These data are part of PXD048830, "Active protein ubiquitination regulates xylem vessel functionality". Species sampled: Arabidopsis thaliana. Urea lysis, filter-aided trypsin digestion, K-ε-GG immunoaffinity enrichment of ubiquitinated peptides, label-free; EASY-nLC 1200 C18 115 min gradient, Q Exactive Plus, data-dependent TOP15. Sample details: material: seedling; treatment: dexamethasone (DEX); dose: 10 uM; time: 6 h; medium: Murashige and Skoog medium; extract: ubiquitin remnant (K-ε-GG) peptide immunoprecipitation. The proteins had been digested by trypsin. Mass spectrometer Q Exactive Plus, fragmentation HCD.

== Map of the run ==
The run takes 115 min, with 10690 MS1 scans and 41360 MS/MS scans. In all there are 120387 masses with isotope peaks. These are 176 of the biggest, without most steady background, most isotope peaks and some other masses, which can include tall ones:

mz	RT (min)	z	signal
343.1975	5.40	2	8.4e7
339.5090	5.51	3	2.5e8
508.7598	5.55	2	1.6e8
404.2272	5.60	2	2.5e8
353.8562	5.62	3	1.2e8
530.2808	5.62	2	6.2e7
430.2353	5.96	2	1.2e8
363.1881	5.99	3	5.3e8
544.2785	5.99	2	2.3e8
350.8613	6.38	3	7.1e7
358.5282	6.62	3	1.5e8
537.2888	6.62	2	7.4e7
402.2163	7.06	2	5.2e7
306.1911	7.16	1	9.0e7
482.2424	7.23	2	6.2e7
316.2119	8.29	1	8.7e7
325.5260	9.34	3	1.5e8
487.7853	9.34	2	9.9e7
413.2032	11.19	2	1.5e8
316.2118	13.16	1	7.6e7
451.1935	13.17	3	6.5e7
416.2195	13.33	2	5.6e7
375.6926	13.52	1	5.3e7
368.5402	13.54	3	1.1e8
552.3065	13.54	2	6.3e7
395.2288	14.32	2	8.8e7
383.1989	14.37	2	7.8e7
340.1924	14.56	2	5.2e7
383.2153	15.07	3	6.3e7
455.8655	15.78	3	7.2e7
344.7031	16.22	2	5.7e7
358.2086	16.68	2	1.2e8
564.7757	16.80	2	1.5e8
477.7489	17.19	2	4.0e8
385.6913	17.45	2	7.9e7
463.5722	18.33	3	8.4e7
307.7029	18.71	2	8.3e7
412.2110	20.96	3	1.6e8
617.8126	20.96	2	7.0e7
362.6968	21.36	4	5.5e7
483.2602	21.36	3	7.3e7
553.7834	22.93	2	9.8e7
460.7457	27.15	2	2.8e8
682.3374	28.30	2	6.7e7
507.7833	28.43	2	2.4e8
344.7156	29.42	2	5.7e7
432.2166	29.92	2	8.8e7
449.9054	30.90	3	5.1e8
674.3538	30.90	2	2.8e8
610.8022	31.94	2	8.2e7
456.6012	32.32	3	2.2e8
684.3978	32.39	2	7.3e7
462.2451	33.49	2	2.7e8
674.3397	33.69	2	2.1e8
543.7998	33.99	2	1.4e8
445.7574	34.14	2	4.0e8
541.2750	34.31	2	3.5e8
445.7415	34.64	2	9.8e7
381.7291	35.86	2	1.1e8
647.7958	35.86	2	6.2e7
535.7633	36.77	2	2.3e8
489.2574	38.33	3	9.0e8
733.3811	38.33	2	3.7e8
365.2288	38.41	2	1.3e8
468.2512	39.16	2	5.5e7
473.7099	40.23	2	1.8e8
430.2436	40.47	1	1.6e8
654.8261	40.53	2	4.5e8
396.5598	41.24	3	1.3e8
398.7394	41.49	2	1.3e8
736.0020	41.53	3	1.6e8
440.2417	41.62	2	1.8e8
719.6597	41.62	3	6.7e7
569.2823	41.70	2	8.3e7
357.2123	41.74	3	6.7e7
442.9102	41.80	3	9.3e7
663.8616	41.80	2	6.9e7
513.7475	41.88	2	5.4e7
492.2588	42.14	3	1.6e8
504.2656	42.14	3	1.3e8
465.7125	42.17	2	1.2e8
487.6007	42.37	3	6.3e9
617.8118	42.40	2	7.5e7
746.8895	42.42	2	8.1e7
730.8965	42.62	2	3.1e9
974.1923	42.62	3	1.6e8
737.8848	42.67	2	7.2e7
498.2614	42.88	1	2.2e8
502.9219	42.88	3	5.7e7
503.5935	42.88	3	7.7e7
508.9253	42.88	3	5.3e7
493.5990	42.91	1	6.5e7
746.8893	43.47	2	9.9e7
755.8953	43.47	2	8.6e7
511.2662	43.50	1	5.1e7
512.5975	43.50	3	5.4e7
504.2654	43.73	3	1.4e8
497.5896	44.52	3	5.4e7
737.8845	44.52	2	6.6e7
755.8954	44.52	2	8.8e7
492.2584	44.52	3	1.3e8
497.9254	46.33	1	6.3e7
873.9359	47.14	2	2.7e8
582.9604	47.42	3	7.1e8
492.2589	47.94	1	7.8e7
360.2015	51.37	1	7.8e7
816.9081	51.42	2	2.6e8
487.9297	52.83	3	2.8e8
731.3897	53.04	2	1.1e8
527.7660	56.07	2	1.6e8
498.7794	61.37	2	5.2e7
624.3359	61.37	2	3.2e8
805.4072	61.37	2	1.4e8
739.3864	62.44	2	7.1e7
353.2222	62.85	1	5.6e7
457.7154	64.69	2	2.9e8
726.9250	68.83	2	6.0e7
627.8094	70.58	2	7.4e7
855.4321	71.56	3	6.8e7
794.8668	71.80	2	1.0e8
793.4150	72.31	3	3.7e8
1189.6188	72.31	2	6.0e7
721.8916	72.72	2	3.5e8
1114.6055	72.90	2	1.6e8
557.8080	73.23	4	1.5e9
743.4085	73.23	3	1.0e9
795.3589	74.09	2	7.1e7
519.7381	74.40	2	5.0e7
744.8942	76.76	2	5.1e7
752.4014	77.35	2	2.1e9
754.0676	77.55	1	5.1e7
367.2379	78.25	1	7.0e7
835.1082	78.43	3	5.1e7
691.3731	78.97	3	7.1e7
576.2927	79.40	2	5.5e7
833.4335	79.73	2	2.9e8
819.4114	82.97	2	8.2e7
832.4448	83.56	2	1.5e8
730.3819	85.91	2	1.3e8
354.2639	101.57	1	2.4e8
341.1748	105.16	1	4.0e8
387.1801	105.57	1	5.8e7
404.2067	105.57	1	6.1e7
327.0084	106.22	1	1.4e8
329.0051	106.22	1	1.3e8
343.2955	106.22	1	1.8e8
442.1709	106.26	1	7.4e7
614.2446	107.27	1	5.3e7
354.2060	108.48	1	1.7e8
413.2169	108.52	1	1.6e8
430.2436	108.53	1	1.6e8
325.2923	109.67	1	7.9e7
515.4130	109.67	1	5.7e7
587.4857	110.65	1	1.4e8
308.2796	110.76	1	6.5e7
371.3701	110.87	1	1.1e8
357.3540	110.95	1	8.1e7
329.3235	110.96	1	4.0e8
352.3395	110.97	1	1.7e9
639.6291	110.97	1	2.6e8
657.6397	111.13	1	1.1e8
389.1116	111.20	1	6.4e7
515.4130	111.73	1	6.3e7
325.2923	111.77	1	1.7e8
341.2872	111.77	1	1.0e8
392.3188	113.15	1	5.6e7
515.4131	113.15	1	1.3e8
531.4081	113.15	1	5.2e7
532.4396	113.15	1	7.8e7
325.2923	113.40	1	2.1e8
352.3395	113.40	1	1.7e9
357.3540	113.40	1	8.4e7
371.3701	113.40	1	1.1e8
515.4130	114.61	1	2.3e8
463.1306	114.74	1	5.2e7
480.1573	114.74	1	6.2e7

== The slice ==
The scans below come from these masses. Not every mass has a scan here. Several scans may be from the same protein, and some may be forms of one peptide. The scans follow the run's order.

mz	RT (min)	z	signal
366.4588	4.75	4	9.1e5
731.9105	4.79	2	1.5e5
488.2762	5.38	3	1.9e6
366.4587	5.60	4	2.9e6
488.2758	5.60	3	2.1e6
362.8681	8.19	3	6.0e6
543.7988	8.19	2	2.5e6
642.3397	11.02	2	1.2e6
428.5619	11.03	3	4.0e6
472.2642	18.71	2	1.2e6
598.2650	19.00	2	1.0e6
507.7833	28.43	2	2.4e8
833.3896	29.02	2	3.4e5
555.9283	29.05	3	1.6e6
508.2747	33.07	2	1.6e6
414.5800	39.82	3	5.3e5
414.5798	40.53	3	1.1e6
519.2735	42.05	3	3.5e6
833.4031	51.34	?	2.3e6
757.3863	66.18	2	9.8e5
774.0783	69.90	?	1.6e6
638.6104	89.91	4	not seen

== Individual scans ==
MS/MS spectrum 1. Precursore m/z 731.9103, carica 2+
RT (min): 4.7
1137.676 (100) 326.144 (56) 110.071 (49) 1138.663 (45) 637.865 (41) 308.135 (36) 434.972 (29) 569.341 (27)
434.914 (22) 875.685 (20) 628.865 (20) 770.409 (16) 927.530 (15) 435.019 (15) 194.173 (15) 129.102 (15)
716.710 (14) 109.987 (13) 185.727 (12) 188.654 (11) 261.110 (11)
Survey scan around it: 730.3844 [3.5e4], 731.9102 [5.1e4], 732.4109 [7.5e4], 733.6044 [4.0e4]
Peak identities: y7+ (927.530) | y9+ +PI (1137.676) | y9++ (569.341) | y10++ +H (637.865) | b3+ +TSH (326.144) | y1-H2O+ (129.102) | y10-H2O++ (628.865) | b3-H2O+ (308.135) | H immonium (110.071)
Leading candidate: TSHPIEK[GG]RPGVK
Estimated confidence: probable, 90%
Other candidates: none
Source protein: Thiohydroximate-O-sulfate sulfur/sulfate-lyase (nitrile-forming) NSP1 (NSP1, Q9SDM9)

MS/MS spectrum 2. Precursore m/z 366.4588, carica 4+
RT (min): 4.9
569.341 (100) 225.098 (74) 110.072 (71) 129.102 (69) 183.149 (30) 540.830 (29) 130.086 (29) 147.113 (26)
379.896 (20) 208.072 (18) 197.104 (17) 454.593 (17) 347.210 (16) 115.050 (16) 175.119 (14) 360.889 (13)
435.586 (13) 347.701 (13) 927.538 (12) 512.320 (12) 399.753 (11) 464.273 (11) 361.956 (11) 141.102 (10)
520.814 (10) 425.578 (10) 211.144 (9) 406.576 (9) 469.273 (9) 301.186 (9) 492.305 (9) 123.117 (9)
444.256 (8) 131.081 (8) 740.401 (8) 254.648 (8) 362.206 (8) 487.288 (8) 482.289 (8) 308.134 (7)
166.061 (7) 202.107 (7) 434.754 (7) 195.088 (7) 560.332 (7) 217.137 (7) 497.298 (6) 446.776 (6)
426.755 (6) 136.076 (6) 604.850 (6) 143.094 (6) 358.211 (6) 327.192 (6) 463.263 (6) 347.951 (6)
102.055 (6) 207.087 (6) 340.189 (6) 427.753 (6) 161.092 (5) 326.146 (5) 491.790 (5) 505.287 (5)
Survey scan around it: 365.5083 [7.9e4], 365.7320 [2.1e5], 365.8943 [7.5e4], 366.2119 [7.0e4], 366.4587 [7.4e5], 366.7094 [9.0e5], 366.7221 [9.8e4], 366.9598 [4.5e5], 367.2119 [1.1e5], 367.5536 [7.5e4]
The same neutral mass as scan 1, in a different charge state and at about the same time. Recurring here: scan 1's b3+, y7+ and y9++.
Peak identities: y1+ +K (147.113) | y6++ (399.753) | y7+ +E (927.538) | y7++ (464.273) | y8++ +I (520.814) | y9++ +P (569.341) | y9+++ (379.896) | y11+++ +SH (454.593) | b3+ +TSH (326.146) | y1-H2O+ (129.102) | y1-NH3+ (130.086) | y9-H2O++ (560.332) | b3-H2O+ (308.134) | a2+ (161.092) | precursor-H2O++++ (361.956) | precursor-NH3++++ (362.206) | int(PIE) (340.189) | E immonium (102.055) | H immonium (110.072)
Leading candidate: TSHPIEK[GG]RPGVK
Estimated confidence: confident, 99%
Other candidates: none
Source protein: Thiohydroximate-O-sulfate sulfur/sulfate-lyase (nitrile-forming) NSP1 (NSP1, Q9SDM9)

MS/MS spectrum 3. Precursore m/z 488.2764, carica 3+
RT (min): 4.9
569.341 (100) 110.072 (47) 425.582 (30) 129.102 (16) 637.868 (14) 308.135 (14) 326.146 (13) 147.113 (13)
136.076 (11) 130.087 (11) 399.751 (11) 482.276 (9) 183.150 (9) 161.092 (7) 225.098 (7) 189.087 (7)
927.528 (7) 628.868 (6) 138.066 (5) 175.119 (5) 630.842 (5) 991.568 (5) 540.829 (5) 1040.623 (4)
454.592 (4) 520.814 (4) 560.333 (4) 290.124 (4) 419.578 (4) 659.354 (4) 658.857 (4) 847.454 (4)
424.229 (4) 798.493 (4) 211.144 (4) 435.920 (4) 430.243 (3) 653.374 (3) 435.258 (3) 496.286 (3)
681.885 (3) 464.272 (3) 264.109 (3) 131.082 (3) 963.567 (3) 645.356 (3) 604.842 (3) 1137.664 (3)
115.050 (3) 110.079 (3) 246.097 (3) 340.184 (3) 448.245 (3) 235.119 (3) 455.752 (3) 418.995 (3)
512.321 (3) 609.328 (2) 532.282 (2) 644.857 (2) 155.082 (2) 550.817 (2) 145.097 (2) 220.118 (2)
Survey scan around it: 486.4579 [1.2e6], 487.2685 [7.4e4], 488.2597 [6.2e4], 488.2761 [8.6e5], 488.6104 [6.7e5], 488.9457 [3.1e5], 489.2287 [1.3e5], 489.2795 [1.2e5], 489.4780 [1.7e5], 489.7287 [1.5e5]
The same neutral mass as scan 2, at another charge and at about the same time. Shared peaks include that scan's b3+, y1+, y6++, y7+, y7++, y8++, y9++ and y11+++.
Peak identities: y1+ +K (147.113) | y6+ (798.493) | y6++ (399.751) | y7+ +E (927.528) | y7++ (464.272) | y8+ +I (1040.623) | y8++ (520.814) | y9+ +P (1137.664) | y9++ (569.341) | y10++ +H (637.868) | y10+++ (425.582) | y11+++ +S (454.592) | b2+ +TS (189.087) | b3+ +H (326.146) | b8++ (532.282) | b10++ +PG (609.328) | b11++ +V (658.857) | y1-H2O+ (129.102) | y1-NH3+ (130.087) | y9-H2O++ (560.333) | y10-H2O++ (628.868) | b3-H2O+ (308.135) | a2+ (161.092) | precursor-H2O+++ (482.276) | int(PG) (155.082) | int(PI-CO) (183.150) | int(PI) (211.144) | int(SH) (225.098) | int(HP) (235.119) | int(PIE) (340.184) | H immonium (110.072) | b11++ isotope (659.354)
Leading candidate: TSHPIEK[GG]RPGVK
Estimated confidence: confident, 99%
Other candidates: none
Source protein: Thiohydroximate-O-sulfate sulfur/sulfate-lyase (nitrile-forming) NSP1 (NSP1, Q9SDM9)

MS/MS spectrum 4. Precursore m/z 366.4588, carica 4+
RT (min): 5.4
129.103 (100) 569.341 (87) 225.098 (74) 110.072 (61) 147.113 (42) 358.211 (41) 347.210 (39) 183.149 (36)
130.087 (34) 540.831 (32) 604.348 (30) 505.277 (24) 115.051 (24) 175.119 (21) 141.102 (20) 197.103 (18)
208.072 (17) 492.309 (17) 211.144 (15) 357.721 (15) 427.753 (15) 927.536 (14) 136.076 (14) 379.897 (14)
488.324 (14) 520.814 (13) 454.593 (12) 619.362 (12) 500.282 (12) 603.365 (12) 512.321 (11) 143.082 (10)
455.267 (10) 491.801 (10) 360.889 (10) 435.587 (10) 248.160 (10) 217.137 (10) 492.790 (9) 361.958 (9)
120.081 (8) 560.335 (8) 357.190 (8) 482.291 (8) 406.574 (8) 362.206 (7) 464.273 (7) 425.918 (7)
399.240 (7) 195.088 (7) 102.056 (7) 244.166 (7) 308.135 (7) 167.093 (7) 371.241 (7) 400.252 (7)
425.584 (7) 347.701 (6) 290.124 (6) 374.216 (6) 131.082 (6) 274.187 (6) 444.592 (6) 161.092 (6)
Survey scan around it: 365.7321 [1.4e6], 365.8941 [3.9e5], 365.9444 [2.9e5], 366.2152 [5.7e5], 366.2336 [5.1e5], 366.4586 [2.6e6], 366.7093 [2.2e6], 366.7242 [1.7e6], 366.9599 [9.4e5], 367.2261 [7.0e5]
The same precursor as scan 2. Recurring here: scan 2's y1+, y7+, y7++, y8++, y9++, y9+++ and y11+++.
Peak identities: y1+ +K (147.113) | y4+ +PGV (400.252) | y7+ +EK[GG]R (927.536) | y7++ (464.273) | y8++ +I (520.814) | y9++ +P (569.341) | y9+++ (379.897) | y10+++ +H (425.584) | y11+++ +S (454.593) | y1-H2O+ (129.103) | y1-NH3+ (130.087) | y7-H2O++ (455.267) | y9-H2O++ (560.335) | b3-H2O+ (308.135) | a2+ (161.092) | precursor-H2O++++ (361.958) | precursor-NH3++++ (362.206) | E immonium (102.056) | H immonium (110.072) | y10+++ isotope (425.918)
Leading candidate: TSHPIEK[GG]RPGVK
Estimated confidence: confident, 99%
Other candidates: none
Source protein: Thiohydroximate-O-sulfate sulfur/sulfate-lyase (nitrile-forming) NSP1 (NSP1, Q9SDM9)

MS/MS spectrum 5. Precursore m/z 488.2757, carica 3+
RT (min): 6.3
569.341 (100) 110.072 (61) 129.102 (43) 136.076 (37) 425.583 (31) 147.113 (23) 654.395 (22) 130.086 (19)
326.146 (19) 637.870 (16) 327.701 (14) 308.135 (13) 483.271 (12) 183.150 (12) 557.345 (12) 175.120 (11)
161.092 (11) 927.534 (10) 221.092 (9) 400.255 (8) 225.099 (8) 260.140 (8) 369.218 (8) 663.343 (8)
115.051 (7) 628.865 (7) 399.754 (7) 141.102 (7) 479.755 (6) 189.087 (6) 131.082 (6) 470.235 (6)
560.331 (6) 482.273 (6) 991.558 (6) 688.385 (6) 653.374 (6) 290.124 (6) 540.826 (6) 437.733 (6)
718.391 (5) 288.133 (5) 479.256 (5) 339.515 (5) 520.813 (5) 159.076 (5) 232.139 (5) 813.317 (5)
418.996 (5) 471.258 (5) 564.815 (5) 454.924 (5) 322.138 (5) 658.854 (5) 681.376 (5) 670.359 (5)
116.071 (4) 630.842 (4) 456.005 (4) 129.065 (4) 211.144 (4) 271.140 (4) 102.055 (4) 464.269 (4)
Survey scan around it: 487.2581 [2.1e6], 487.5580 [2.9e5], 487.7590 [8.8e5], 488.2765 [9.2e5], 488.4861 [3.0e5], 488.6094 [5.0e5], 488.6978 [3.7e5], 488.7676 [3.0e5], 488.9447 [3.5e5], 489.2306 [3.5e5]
The same neutral mass as scan 1, in a different charge state, but 2 min later. Recurring here: scan 1's b3+, y7+, y9++ and y10++.
Peak identities: y1+ +K (147.113) | y4+ +PGV (400.255) | y6++ +K[GG]R (399.754) | y7+ +E (927.534) | y7++ (464.269) | y8++ +I (520.813) | y9++ +P (569.341) | y10++ +H (637.870) | y10+++ (425.583) | y11++ +S (681.376) | b2+ +TS (189.087) | b3+ +H (326.146) | b11++ (658.854) | y1-H2O+ (129.102) | y1-NH3+ (130.086) | y9-H2O++ (560.331) | y10-H2O++ (628.865) | b3-H2O+ (308.135) | a2+ (161.092) | precursor-H2O+++ (482.273) | int(PI-CO) (183.150) | int(PI) (211.144) | int(SH) (225.099) | E immonium (102.055) | H immonium (110.072)
Leading candidate: TSHPIEK[GG]RPGVK
Estimated confidence: confident, 99%
Other candidates: none
Source protein: Thiohydroximate-O-sulfate sulfur/sulfate-lyase (nitrile-forming) NSP1 (NSP1, Q9SDM9)

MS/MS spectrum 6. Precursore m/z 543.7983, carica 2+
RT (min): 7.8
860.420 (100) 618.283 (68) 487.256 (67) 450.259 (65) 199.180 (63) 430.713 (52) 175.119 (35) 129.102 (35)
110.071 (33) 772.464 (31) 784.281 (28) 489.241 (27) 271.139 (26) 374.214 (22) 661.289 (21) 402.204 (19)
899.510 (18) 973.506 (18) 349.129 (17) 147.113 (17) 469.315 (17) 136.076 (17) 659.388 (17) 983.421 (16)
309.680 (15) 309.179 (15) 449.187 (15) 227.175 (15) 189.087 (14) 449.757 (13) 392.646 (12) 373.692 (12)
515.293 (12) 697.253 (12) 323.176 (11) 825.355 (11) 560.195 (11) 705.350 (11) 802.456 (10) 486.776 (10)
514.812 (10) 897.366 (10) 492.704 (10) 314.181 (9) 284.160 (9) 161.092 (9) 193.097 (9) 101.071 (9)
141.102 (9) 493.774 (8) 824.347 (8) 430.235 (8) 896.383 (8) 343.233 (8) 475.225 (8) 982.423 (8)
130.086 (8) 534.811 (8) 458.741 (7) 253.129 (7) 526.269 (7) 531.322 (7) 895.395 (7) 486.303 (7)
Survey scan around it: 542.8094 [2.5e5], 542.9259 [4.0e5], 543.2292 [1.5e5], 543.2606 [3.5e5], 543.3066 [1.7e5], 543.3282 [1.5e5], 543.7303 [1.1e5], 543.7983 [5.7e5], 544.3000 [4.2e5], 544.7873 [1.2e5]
Peak identities: y1+ +R (175.119) | y3+ +AQ (374.214) | y4+ +D (489.241) | y5+ +E (618.283) | y6+ +K[GG] (860.420) | y6++ (430.713) | y7+ +L (973.506) | y7++ (487.256) | b2+ +IL (227.175) | b3+ +K[GG] (469.315) | a2+ (199.180) | Q immonium (101.071)
Leading candidate: ILK[GG]EDAQR
Estimated confidence: confident, 99%
Other candidates: none
Source protein: 26S proteasome regulatory subunit 6A homolog A (RPT5A, Q9SEI2)
Likely interfering peptide: HKEHISAYGEGNER, 3+, precursor 542.93. Ions: y4+ (475.225) | y6+ (661.289) | y7+ (824.347) | y8+ (895.395) | y9+ (982.423)

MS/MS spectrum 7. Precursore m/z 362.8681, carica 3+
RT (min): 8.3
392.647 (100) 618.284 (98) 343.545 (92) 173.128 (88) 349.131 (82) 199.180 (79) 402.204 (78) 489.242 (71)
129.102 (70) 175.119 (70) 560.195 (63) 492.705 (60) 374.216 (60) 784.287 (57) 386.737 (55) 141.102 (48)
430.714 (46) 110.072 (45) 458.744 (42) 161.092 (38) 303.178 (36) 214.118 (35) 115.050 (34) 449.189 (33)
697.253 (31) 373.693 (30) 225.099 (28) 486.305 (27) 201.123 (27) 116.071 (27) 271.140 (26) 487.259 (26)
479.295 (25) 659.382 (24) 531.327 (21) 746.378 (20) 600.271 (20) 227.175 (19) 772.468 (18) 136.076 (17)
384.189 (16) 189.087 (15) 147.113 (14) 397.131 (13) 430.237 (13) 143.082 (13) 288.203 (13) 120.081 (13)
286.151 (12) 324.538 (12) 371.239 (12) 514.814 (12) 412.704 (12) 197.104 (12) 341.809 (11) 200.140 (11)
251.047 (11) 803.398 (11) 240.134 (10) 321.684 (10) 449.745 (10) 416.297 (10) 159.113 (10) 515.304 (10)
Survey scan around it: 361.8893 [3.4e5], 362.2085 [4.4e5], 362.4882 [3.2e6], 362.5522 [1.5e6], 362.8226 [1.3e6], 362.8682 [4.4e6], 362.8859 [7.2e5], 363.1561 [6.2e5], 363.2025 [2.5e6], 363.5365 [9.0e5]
Same neutral mass as scan 6, in a different charge state and at about the same time. Shared peaks include scan 6's b2+, y1+, y3+, y4+, y5+, y6++ and y7++.
Peak identities: y1+ +R (175.119) | y2+ +Q (303.178) | y3+ +A (374.216) | y4+ +D (489.242) | y5+ +E (618.284) | y6++ +K[GG] (430.714) | y7++ +L (487.259) | b2+ +IL (227.175) | y2-NH3+ (286.151) | y5-H2O+ (600.271) | a2+ (199.180)
Leading candidate: ILK[GG]EDAQR
Estimated confidence: confident, 99%
Other candidates: none
Source protein: 26S proteasome regulatory subunit 6A homolog A (RPT5A, Q9SEI2)

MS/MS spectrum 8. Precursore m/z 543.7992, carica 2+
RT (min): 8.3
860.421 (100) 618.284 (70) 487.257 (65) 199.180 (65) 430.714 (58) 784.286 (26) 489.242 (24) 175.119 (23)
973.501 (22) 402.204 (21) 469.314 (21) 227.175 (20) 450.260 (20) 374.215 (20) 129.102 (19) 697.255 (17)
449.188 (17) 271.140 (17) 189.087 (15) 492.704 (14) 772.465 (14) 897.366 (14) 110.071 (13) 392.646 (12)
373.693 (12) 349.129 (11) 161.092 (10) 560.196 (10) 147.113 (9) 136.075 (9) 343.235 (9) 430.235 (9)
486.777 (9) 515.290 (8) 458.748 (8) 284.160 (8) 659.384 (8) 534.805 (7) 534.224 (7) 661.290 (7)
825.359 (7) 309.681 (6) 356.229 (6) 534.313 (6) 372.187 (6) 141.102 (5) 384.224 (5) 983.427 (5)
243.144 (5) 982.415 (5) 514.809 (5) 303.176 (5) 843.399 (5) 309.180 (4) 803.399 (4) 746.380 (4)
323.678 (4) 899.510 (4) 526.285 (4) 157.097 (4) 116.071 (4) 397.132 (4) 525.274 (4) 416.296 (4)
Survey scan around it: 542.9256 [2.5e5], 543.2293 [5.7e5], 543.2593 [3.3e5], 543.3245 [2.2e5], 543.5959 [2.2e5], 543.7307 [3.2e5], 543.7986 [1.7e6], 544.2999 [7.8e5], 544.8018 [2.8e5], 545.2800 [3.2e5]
The same neutral mass as scan 7, in a different charge state and at about the same time. Recurring here: scan 7's b2+, y1+, y2+, y3+, y4+, y5+, y6++ and y7++.
Peak identities: y1+ +R (175.119) | y2+ +Q (303.176) | y3+ +A (374.215) | y4+ +D (489.242) | y5+ +E (618.284) | y6+ +K[GG] (860.421) | y6++ (430.714) | y7+ +L (973.501) | y7++ (487.257) | b2+ +IL (227.175) | b3+ +K[GG] (469.314) | y6-NH3+ (843.399) | a2+ (199.180) | int(LK[GG]) (356.229) | int(K[GG]E) (372.187)
Leading candidate: ILK[GG]EDAQR
Estimated confidence: confident, 99%
Other candidates: none
Source protein: 26S proteasome regulatory subunit 6A homolog A (RPT5A, Q9SEI2)

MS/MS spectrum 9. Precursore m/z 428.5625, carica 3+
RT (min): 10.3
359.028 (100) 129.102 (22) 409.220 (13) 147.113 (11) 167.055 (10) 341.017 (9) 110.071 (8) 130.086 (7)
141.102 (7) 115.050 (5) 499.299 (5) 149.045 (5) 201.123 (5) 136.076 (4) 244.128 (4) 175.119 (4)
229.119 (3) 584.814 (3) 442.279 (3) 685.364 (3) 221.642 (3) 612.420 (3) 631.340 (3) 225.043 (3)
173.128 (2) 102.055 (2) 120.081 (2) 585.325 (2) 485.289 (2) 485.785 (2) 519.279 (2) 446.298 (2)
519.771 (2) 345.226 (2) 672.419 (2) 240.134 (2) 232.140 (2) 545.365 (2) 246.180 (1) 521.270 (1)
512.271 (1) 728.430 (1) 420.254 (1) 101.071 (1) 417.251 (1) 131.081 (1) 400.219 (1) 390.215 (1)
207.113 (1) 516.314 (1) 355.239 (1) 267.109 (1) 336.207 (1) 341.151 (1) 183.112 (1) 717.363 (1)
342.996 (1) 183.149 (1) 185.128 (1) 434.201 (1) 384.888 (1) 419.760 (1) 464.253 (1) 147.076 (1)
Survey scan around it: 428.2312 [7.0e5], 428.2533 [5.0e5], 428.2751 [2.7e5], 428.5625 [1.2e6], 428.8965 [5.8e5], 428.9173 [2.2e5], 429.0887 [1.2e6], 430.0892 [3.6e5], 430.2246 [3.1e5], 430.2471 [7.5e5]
Peak identities: y1+ +R (175.119) | y3+ +GL (345.226) | y4+ +P (442.279) | y4++ (221.642) | y5+ +G (499.299) | y7+ +GE (685.364) | y8++ +K[GG] (464.253) | b2+ +VE (229.119) | y9-H2O++ (519.279) | y9-NH3++ (519.771) | a2+ (201.123) | Q immonium (101.071) | E immonium (102.055)
Leading candidate: VEQK[GG]GEGPGLR
Estimated confidence: probable, 90%
Other candidates: none
Source protein: Thiohydroximate-O-sulfate sulfur/sulfate-lyase (nitrile-forming) NSP1 (NSP1, Q9SDM9)

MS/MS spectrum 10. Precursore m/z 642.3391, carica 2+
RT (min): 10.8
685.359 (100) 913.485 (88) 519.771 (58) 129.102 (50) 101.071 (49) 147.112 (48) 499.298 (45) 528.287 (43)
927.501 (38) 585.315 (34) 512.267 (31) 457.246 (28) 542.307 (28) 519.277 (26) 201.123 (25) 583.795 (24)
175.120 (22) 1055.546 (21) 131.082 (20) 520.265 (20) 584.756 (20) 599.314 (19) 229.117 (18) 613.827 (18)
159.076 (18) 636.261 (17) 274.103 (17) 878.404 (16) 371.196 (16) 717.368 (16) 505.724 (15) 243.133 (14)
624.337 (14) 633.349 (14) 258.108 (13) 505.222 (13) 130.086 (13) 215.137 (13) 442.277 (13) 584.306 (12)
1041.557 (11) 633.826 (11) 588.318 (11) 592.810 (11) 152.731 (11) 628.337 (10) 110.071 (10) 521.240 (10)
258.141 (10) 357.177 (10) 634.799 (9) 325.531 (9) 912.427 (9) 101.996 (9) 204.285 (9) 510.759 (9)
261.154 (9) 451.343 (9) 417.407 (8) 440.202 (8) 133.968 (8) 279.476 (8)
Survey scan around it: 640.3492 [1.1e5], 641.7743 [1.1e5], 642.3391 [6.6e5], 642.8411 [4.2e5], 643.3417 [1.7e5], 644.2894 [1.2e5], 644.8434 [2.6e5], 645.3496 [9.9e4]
Same neutral mass as scan 9, in a different charge state and at about the same time. The peaks in common include scan 9's b2+, y1+, y4+, y5+ and y7+.
Peak identities: y1+ +R (175.120) | y4+ +PGL (442.277) | y5+ +G (499.298) | y6+ +E (628.337) | y7+ +G (685.359) | y8+ +K[GG] (927.501) | y9+ +Q (1055.546) | y9++ (528.287) | y10++ +E (592.810) | b2+ +VE (229.117) | b3+ +Q (357.177) | b4+ +K[GG] (599.314) | y9-H2O++ (519.277) | y9-NH3++ (519.771) | y10-H2O++ (583.795) | a2+ (201.123) | precursor-NH3++ (633.826) | Q immonium (101.071)
Leading candidate: VEQK[GG]GEGPGLR
Estimated confidence: confident, 99%
Other candidates: none
Source protein: Thiohydroximate-O-sulfate sulfur/sulfate-lyase (nitrile-forming) NSP1 (NSP1, Q9SDM9)

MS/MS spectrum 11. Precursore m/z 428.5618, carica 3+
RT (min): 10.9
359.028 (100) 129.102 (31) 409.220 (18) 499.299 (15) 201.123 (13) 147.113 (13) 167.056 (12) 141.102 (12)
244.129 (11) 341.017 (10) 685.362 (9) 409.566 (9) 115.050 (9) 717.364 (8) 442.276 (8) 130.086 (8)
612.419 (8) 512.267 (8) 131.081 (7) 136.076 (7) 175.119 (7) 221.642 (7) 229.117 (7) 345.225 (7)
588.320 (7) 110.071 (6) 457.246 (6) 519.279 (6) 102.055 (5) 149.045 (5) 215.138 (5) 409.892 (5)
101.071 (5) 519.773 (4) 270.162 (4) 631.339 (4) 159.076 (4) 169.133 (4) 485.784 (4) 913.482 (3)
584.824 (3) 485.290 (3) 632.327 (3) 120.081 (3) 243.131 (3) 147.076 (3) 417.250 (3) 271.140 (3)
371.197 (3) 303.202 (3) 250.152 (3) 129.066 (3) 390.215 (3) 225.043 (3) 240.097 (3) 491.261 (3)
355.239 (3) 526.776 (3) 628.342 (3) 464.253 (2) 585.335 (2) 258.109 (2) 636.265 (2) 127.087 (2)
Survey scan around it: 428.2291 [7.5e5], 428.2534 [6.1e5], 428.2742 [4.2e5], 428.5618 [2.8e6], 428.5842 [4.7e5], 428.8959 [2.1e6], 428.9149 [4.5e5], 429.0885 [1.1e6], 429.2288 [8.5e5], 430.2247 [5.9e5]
The same neutral mass as scan 10, at another charge and at about the same time. The peaks in common include scan 10's b2+, y1+, y4+, y5+, y6+ and y7+.
Peak identities: y1+ +R (175.119) | y3+ +GL (345.225) | y4+ +P (442.276) | y4++ (221.642) | y5+ +G (499.299) | y5++ (250.152) | y6+ +E (628.342) | y7+ +G (685.362) | y8++ +K[GG] (464.253) | b2+ +VE (229.117) | y9-H2O++ (519.279) | y9-NH3++ (519.773) | a2+ (201.123) | Q immonium (101.071) | E immonium (102.055)
Leading candidate: VEQK[GG]GEGPGLR
Estimated confidence: confident, 99%
Other candidates: none
Source protein: Thiohydroximate-O-sulfate sulfur/sulfate-lyase (nitrile-forming) NSP1 (NSP1, Q9SDM9)

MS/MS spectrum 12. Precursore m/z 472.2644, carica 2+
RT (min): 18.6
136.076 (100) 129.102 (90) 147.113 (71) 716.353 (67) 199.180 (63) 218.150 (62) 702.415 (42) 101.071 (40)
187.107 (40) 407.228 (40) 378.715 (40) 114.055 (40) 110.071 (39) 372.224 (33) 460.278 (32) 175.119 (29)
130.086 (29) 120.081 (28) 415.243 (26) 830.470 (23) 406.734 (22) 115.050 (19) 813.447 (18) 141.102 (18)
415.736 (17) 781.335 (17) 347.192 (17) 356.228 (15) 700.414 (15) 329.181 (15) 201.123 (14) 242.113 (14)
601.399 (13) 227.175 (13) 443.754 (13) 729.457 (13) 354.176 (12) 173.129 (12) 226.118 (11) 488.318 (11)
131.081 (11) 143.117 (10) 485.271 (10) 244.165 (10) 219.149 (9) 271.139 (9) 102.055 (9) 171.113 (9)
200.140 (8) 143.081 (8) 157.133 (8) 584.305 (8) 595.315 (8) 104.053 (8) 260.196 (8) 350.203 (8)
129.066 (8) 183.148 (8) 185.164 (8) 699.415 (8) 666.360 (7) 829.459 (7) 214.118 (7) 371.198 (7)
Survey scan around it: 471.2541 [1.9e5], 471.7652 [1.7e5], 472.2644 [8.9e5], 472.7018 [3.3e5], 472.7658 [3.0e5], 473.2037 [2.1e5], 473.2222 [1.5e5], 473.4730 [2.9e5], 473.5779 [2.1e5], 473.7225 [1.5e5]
Peak identities: y1+ +K (147.113) | y2+ +A (218.150) | y3+ +E (347.192) | y4+ +L (460.278) | y5+ +K[GG] (702.415) | y6+ +Q (830.470) | y6++ (415.736) | b1+ +[Acetyl]-A (114.055) | b2+ +Q (242.113) | y1-H2O+ (129.102) | y1-NH3+ (130.086) | y2-H2O+ (200.140) | y2-NH3+ (201.123) | y3-H2O+ (329.181) | y6-NH3+ (813.447) | y6-H2O++ (406.734) | y6-NH3++ (407.228) | a2+ (214.118) | int(K[GG]LE) (485.271) | Q immonium (101.071) | E immonium (102.055)
Leading candidate: [Acetyl]-AQK[GG]LEAK
Estimated confidence: confident, 99%
Other candidates: none
Source protein: Thiohydroximate-O-sulfate sulfur/sulfate-lyase (nitrile-forming) NSP1 (NSP1, Q9SDM9) (or a close relative)

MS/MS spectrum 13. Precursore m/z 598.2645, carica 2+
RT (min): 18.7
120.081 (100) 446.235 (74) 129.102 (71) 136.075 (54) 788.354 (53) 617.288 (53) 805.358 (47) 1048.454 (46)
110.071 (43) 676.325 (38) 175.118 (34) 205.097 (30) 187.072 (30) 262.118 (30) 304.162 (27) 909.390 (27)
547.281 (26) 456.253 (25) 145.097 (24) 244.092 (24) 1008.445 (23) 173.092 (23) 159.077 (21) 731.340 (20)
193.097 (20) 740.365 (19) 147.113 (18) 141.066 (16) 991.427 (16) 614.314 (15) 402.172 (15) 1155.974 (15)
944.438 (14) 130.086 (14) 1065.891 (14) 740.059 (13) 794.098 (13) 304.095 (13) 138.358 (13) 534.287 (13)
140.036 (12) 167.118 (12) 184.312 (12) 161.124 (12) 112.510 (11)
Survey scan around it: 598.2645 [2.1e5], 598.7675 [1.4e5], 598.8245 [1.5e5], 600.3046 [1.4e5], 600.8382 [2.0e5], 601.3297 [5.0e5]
Peak identities: y1+ +R (175.118) | y4+ +PSS (446.235) | y5+ +T (547.281) | y6+ +E (676.325) | y9+ +GEE (991.427) | y10+ +G (1048.454) | b2+ +FG (205.097) | b3+ +G (262.118) | int(GGE) (244.092) | F immonium (120.081)
Leading candidate: FGGEEETPSSR
Estimated confidence: confident, 99%
Other candidates: none
Source protein: Thiohydroximate-O-sulfate sulfur/sulfate-lyase (nitrile-forming) NSP1 (NSP1, Q9SDM9) (or a close relative)

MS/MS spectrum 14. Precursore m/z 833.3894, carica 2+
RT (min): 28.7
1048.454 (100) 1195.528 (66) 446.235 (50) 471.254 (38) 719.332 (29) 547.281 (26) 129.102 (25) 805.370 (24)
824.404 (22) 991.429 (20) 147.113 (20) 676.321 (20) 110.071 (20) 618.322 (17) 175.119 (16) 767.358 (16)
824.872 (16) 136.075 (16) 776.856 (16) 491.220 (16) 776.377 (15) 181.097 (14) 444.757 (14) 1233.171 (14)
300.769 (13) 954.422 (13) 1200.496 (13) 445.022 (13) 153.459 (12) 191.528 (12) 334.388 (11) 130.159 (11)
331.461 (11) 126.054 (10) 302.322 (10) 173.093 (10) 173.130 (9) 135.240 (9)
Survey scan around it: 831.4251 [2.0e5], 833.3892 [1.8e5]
Compared with scan 13, the neutral mass is about 470.25 Da heavier. The peaks in common include that scan's y1+, y4+, y5+, y6+, y9+ and y10+.
Peak identities: y1+ +R (175.119) | y4+ +PSS (446.235) | y5+ +T (547.281) | y6+ +E (676.321) | y7+ +E (805.370) | y9+ +GE (991.429) | y10+ +G (1048.454) | y11+ +F (1195.528) | y12++ +K[GG] (719.332) | y13++ +D (776.856) | b3+ +LDK[GG] (471.254) | b4+ +F (618.322) | precursor-NH3++ (824.872)
Leading candidate: LDK[GG]FGGEEETPSSR
Estimated confidence: confident, 99%
Other candidates: none
Source protein: Thiohydroximate-O-sulfate sulfur/sulfate-lyase (nitrile-forming) NSP1 (NSP1, Q9SDM9) (or a close relative)

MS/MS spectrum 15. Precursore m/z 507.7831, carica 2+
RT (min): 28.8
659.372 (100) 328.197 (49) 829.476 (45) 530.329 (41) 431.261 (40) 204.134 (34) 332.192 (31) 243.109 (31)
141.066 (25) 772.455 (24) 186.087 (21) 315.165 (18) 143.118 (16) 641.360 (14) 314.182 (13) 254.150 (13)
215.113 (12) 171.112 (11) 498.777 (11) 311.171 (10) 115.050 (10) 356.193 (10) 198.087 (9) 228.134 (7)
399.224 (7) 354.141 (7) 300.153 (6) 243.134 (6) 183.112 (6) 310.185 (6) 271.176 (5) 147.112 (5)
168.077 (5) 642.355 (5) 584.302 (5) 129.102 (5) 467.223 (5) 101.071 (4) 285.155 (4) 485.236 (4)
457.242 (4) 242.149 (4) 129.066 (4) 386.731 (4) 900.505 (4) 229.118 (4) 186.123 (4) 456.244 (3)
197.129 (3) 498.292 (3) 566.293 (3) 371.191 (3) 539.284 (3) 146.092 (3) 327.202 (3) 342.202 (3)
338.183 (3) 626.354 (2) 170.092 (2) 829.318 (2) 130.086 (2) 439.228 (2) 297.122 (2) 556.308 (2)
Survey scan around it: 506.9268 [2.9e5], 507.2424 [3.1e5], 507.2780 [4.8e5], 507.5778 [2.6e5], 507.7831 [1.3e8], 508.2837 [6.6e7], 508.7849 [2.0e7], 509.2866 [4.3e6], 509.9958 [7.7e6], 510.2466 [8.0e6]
Peak identities: y1+ +K (147.112) | y2+ +G (204.134) | y3+ +Q (332.192) | y4+ +V (431.261) | y5+ +V (530.329) | y6+ +E (659.372) | y7+ +L (772.455) | y7++ (386.731) | y8+ +G (829.476) | b2+ +GG (115.050) | b3+ +A (186.087) | b4+ +G (243.109) | b5+ +L (356.193) | b6+ +E (485.236) | b7+ +V (584.302) | y1-H2O+ (129.102) | y1-NH3+ (130.086) | y2-H2O+ (186.123) | y3-H2O+ (314.182) | y3-NH3+ (315.165) | y6-H2O+ (641.360) | b3-H2O+ (168.077) | b5-H2O+ (338.183) | b6-H2O+ (467.223) | b7-H2O+ (566.293) | a4+ (215.113) | a5+ (328.197) | a6+ (457.242) | a7+ (556.308) | precursor-H2O++ (498.777) | int(GA) (129.066) | int(GL-CO) (143.118) | int(GL) (171.112) | int(VQ) (228.134) | int(EV) (229.118) | int(AGL) (242.149) | int(LE) (243.134) | int(VQG) (285.155) | int(GLE) (300.153) | int(VVQ) (327.202) | int(LEV) (342.202) | int(AGLE) (371.191) | int(GLEV) (399.224) | int(EVVQ) (456.244) | Q immonium (101.071)
Leading candidate: GGAGLEVVQGK
Estimated confidence: confident, 99%
Other candidates: none
Source protein: Thiohydroximate-O-sulfate sulfur/sulfate-lyase (nitrile-forming) NSP1 (NSP1, Q9SDM9) (or a close relative)

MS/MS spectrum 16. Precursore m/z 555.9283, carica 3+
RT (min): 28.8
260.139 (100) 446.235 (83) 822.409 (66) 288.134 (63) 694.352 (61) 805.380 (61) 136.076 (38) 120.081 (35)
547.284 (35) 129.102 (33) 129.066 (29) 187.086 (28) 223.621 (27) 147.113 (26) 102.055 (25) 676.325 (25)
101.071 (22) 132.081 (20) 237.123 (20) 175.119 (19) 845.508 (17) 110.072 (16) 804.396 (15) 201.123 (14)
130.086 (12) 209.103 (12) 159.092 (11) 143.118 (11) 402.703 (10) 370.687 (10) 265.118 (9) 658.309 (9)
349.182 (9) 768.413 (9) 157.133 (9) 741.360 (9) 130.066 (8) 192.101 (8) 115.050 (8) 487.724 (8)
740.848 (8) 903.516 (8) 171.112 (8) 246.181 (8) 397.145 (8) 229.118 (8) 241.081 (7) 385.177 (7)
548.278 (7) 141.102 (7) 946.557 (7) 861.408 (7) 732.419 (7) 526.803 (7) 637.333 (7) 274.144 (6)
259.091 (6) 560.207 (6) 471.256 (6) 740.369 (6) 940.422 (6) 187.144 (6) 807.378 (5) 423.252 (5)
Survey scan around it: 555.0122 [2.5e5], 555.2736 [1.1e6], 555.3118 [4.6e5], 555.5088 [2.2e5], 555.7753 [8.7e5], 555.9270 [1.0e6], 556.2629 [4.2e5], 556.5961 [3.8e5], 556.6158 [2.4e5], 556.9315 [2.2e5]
Same neutral mass as scan 14, at another charge and at about the same time. Recurring here: scan 14's b3+, y1+, y4+, y5+ and y6+.
Peak identities: y1+ +R (175.119) | y3+ +SS (349.182) | y4+ +P (446.235) | y4++ (223.621) | y5+ +T (547.284) | y5++ (274.144) | y6+ +E (676.325) | b2+ +LD (229.118) | b3+ +K[GG] (471.256) | b7+ (861.408) | a2+ (201.123) | E immonium (102.055) | F immonium (120.081)
Leading candidate: LDK[GG]FGGEEETPSSR
Estimated confidence: confident, 99%
Other candidates: none
Source protein: Thiohydroximate-O-sulfate sulfur/sulfate-lyase (nitrile-forming) NSP1 (NSP1, Q9SDM9) (or a close relative)

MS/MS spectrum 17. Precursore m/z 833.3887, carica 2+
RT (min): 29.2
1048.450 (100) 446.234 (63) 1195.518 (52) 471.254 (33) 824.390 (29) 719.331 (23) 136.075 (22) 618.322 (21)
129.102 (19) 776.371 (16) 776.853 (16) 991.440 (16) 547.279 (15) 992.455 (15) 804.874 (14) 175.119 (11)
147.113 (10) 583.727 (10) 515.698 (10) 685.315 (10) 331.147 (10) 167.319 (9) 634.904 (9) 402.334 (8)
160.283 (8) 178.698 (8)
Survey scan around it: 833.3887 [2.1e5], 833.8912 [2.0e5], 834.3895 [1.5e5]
The same neutral mass as scan 16, in a different charge state and at about the same time. Shared peaks include scan 16's b3+, y1+, y4+ and y5+.
Peak identities: y1+ +R (175.119) | y4+ +PSS (446.234) | y5+ +T (547.279) | y10+ (1048.450) | y11+ +F (1195.518) | y12++ +K[GG] (719.331) | b3+ +LDK[GG] (471.254) | b4+ +F (618.322)
Leading candidate: LDK[GG]FGGEEETPSSR
Estimated confidence: confident, 99%
Other candidates: none
Source protein: Thiohydroximate-O-sulfate sulfur/sulfate-lyase (nitrile-forming) NSP1 (NSP1, Q9SDM9) (or a close relative)

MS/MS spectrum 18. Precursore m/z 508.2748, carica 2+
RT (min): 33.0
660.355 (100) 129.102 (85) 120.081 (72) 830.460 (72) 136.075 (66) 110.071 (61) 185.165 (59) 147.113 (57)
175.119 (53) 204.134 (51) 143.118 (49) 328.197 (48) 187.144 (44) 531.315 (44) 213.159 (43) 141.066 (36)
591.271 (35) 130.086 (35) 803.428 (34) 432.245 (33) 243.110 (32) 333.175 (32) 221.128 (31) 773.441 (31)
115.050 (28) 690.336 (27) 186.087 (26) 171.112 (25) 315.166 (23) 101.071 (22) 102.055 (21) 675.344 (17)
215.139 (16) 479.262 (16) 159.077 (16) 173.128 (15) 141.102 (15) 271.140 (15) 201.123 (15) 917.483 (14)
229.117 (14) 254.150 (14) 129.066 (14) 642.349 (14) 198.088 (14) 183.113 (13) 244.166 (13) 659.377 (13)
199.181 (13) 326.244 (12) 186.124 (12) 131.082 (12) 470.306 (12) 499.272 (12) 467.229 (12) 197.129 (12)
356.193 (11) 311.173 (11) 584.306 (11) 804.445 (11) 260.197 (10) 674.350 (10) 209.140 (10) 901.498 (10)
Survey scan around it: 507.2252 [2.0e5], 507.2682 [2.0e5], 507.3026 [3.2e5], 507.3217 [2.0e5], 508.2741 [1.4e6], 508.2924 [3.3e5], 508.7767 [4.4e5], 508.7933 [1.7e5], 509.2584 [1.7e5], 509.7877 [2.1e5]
Against scan 15, this peptide measures about 0.98 Da heavier. Shared peaks include that scan's b2+, b3+, b4+, b5+, b7+, y1+ and y2+. Shifted by that mass: that scan's y3+ to 333.175, y4+ to 432.245, y5+ to 531.315, y6+ to 660.355, y7+ to 773.441.
Peak identities: y1+ +K (147.113) | y2+ +G (204.134) | y3+ +Q[Deamidated] (333.175) | y4+ +V (432.245) | y5+ +V (531.315) | y6+ +E (660.355) | y7+ +L (773.441) | y8+ +G (830.460) | y9+ +A (901.498) | b2+ +GG (115.050) | b3+ +A (186.087) | b4+ +G (243.110) | b5+ +L (356.193) | b7+ +EV (584.306) | y1-H2O+ (129.102) | y1-NH3+ (130.086) | y2-H2O+ (186.124) | y3-H2O+ (315.166) | y6-H2O+ (642.349) | b6-H2O+ (467.229) | a5+ (328.197) | precursor-H2O++ (499.272) | E immonium (102.055)
Leading candidate: GGAGLEVVQ[Deamidated]GK
Estimated confidence: confident, 99%
Other candidates: none
Source protein: Thiohydroximate-O-sulfate sulfur/sulfate-lyase (nitrile-forming) NSP1 (NSP1, Q9SDM9) (or a close relative)

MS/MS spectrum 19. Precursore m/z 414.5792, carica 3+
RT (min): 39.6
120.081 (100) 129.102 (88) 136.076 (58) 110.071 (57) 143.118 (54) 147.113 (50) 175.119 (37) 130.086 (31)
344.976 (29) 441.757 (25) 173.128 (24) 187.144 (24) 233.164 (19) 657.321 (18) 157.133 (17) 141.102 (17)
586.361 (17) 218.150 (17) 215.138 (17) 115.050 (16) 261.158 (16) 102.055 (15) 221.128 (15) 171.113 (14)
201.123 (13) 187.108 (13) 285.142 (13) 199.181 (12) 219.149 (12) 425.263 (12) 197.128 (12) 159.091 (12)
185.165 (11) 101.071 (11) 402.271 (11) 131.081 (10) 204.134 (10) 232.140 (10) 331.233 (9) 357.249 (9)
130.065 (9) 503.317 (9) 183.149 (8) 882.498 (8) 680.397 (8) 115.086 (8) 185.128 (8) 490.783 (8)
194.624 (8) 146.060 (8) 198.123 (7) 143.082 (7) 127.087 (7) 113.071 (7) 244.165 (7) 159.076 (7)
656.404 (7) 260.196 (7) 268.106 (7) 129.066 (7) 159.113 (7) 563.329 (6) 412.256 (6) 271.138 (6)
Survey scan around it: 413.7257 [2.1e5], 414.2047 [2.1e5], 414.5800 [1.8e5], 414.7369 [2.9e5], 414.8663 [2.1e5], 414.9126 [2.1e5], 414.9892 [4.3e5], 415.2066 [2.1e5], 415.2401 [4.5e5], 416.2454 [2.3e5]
Peak identities: y1+ +K (147.113) | y2+ +L (260.196) | y3+ +P (357.249) | y5+ +GK[GG] (656.404) | y7+ +PE (882.498) | y7++ (441.757) | b2+ +IF (261.158) | y1-H2O+ (129.102) | y1-NH3+ (130.086) | a2+ (233.164) | E immonium (102.055) | F immonium (120.081)
Leading candidate: IFVPEGK[GG]PLK
Estimated confidence: confident, 99%
Other candidates: none
Source protein: Pyruvate decarboxylase 3 (PDC3, Q9M039) (or a close relative)

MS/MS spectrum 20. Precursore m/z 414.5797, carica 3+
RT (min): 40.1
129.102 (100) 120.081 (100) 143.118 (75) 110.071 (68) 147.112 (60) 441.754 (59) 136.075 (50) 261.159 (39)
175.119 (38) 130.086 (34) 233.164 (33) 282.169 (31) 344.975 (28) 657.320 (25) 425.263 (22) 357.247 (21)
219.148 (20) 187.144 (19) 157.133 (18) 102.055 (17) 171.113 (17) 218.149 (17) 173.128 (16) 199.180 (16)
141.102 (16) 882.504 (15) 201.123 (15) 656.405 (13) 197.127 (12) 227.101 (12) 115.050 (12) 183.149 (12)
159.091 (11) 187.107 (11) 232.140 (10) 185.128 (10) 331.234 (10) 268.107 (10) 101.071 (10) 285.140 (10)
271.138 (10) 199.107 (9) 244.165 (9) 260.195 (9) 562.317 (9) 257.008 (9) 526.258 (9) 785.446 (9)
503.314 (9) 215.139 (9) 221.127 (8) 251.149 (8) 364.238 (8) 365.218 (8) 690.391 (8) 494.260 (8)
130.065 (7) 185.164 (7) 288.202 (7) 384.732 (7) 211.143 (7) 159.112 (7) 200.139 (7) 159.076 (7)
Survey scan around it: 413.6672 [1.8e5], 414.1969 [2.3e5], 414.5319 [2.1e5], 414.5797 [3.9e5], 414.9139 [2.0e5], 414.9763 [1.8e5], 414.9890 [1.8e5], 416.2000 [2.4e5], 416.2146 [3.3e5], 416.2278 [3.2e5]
Same precursor as scan 19. The peaks in common include scan 19's b2+, y1+, y2+, y3+, y5+, y7+ and y7++.
Peak identities: y1+ +K (147.112) | y2+ +L (260.195) | y3+ +P (357.247) | y5+ +GK[GG] (656.405) | y6+ +E (785.446) | y7+ +P (882.504) | y7++ (441.754) | b2+ +IF (261.159) | y1-H2O+ (129.102) | y1-NH3+ (130.086) | a2+ (233.164) | int(PEGK[GG]) (526.258) | E immonium (102.055) | F immonium (120.081)
Leading candidate: IFVPEGK[GG]PLK
Estimated confidence: confident, 99%
Other candidates: none
Source protein: Pyruvate decarboxylase 3 (PDC3, Q9M039) (or a close relative)

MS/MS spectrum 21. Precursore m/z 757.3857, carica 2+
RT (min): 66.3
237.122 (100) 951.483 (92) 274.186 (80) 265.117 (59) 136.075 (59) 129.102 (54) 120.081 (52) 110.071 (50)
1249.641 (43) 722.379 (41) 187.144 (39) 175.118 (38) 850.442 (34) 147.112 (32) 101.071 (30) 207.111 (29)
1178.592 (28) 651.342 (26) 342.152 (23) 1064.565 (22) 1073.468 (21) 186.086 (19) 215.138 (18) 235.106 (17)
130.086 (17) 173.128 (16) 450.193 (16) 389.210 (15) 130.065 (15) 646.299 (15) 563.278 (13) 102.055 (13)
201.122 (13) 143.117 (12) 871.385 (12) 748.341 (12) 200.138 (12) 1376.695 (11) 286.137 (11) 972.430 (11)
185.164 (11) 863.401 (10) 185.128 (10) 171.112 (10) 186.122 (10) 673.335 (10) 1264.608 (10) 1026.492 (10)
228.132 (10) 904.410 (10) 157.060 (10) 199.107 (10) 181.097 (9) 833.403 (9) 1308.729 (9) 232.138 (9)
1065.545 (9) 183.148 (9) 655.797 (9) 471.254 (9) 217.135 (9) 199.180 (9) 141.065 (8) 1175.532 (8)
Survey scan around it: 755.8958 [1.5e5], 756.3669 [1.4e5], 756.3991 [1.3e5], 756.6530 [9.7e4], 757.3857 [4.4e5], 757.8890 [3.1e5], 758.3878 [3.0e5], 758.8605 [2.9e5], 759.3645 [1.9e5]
Peak identities: y1+ +R (175.118) | y2+ +V (274.186) | y3+ +D (389.210) | y5+ +YV (651.342) | y6+ +A (722.379) | y7+ +Q (850.442) | y8+ +T (951.483) | y9+ +L (1064.565) | y11+ +AN (1249.641) | b2+ +TY (265.117) | b4+ +AN (450.193) | b5+ +L (563.278) | b9+ (1026.492) | y4-NH3+ (471.254) | y7-NH3+ (833.403) | a2+ (237.122) | int(AN) (186.086) | int(LT-CO) (187.144) | int(NL-CO) (200.138) | int(YA-CO) (207.111) | int(LT) (215.138) | int(NL) (228.132) | int(YA) (235.106) | Q immonium (101.071) | Y immonium (136.075)
Leading candidate: TYANLTQAYVDVR
Estimated confidence: confident, 99%
Other candidates: none
Source protein: Cinnamoyl-CoA reductase 1 (CCR1, Q9S9N9)

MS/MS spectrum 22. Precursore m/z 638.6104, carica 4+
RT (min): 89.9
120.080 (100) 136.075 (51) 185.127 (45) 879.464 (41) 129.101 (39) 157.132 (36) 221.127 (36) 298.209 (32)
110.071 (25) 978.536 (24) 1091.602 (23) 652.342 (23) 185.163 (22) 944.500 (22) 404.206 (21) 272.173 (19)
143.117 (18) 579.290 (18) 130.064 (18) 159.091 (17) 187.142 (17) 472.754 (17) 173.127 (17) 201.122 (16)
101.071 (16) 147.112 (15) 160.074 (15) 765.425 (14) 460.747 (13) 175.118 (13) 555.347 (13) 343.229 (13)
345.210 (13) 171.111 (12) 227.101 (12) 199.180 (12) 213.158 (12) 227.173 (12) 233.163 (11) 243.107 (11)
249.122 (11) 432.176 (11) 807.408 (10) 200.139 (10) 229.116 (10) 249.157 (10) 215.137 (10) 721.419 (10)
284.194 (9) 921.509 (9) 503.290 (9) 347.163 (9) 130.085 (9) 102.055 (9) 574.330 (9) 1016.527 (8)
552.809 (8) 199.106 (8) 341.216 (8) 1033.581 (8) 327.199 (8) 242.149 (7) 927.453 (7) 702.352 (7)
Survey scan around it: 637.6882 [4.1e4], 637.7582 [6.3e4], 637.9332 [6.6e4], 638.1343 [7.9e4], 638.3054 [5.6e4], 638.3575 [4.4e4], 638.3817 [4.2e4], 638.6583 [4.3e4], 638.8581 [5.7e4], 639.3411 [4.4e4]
Peak identities: y1+ +K (147.112) | y3+ +PT (345.210) | y5+ +PL (555.347) | y8+ +PEY (944.500) | y8++ (472.754) | b5+ (579.290) | b7+ +VE (807.408) | b7++ (404.206) | b8++ +I (460.747) | b9+ +L (1033.581) | b10++ +A (552.809) | y1-H2O+ (129.101) | y1-NH3+ (130.085) | y3-H2O+ (327.199) | y18-H2O++ (1091.602) | b12-H2O++ (721.419) | int(ILA) (298.209) | int(AK[GG]LF) (574.330) | E immonium (102.055) | H immonium (110.071) | F immonium (120.080) | Y immonium (136.075)
Leading candidate: HRGEVVEILAK[GG]LFPEYPLPTK at M+1
Estimated confidence: probable, 90%
Other candidates: none
Source protein: Cinnamoyl-CoA reductase 1 (CCR1, Q9S9N9)

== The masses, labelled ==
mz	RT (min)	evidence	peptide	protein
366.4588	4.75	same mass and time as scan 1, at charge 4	TSHPIEK[GG]RPGVK	NSP1
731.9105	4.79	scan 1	TSHPIEK[GG]RPGVK	NSP1
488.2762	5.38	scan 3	TSHPIEK[GG]RPGVK	NSP1
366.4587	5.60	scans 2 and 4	TSHPIEK[GG]RPGVK	NSP1
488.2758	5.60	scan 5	TSHPIEK[GG]RPGVK	NSP1
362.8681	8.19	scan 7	ILK[GG]EDAQR	RPT5A
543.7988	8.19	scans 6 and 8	ILK[GG]EDAQR	RPT5A
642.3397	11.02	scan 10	VEQK[GG]GEGPGLR	NSP1
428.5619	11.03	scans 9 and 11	VEQK[GG]GEGPGLR	NSP1
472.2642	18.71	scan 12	[Acetyl]-AQK[GG]LEAK	NSP1 (or a close relative)
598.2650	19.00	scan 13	FGGEEETPSSR	NSP1 (or a close relative)
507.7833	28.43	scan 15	GGAGLEVVQGK	NSP1 (or a close relative)
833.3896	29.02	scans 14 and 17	LDK[GG]FGGEEETPSSR	NSP1 (or a close relative)
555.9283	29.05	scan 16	LDK[GG]FGGEEETPSSR	NSP1 (or a close relative)
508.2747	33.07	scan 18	GGAGLEVVQ[Deamidated]GK	NSP1 (or a close relative)
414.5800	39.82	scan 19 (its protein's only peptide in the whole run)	IFVPEGK[GG]PLK	PDC3 (or a close relative) (rests on one peptide)
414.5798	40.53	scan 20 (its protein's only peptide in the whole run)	IFVPEGK[GG]PLK	PDC3 (or a close relative) (rests on one peptide)
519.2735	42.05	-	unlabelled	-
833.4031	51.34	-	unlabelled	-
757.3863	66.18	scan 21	TYANLTQAYVDVR	CCR1
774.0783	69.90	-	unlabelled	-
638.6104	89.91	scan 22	HRGEVVEILAK[GG]LFPEYPLPTK at M+1	CCR1

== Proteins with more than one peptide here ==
- Scans 1, 2, 3, 4, 5, 9, 10, 11, 12, 13, 14, 15, 16, 17 and 18: 6 peptides of Thiohydroximate-O-sulfate sulfur/sulfate-lyase (nitrile-forming) NSP1 (NSP1, Q9SDM9). These scans cover residues 2-8, 104-115, 156-166, 320-330 and 417-430 of its 470 residues. 4 of the peptides could also come from a close relative.
- Scans 21 and 22: 2 peptides of Cinnamoyl-CoA reductase 1 (CCR1, Q9S9N9). These scans cover residues 217-229 and 256-276 of its 344 residues.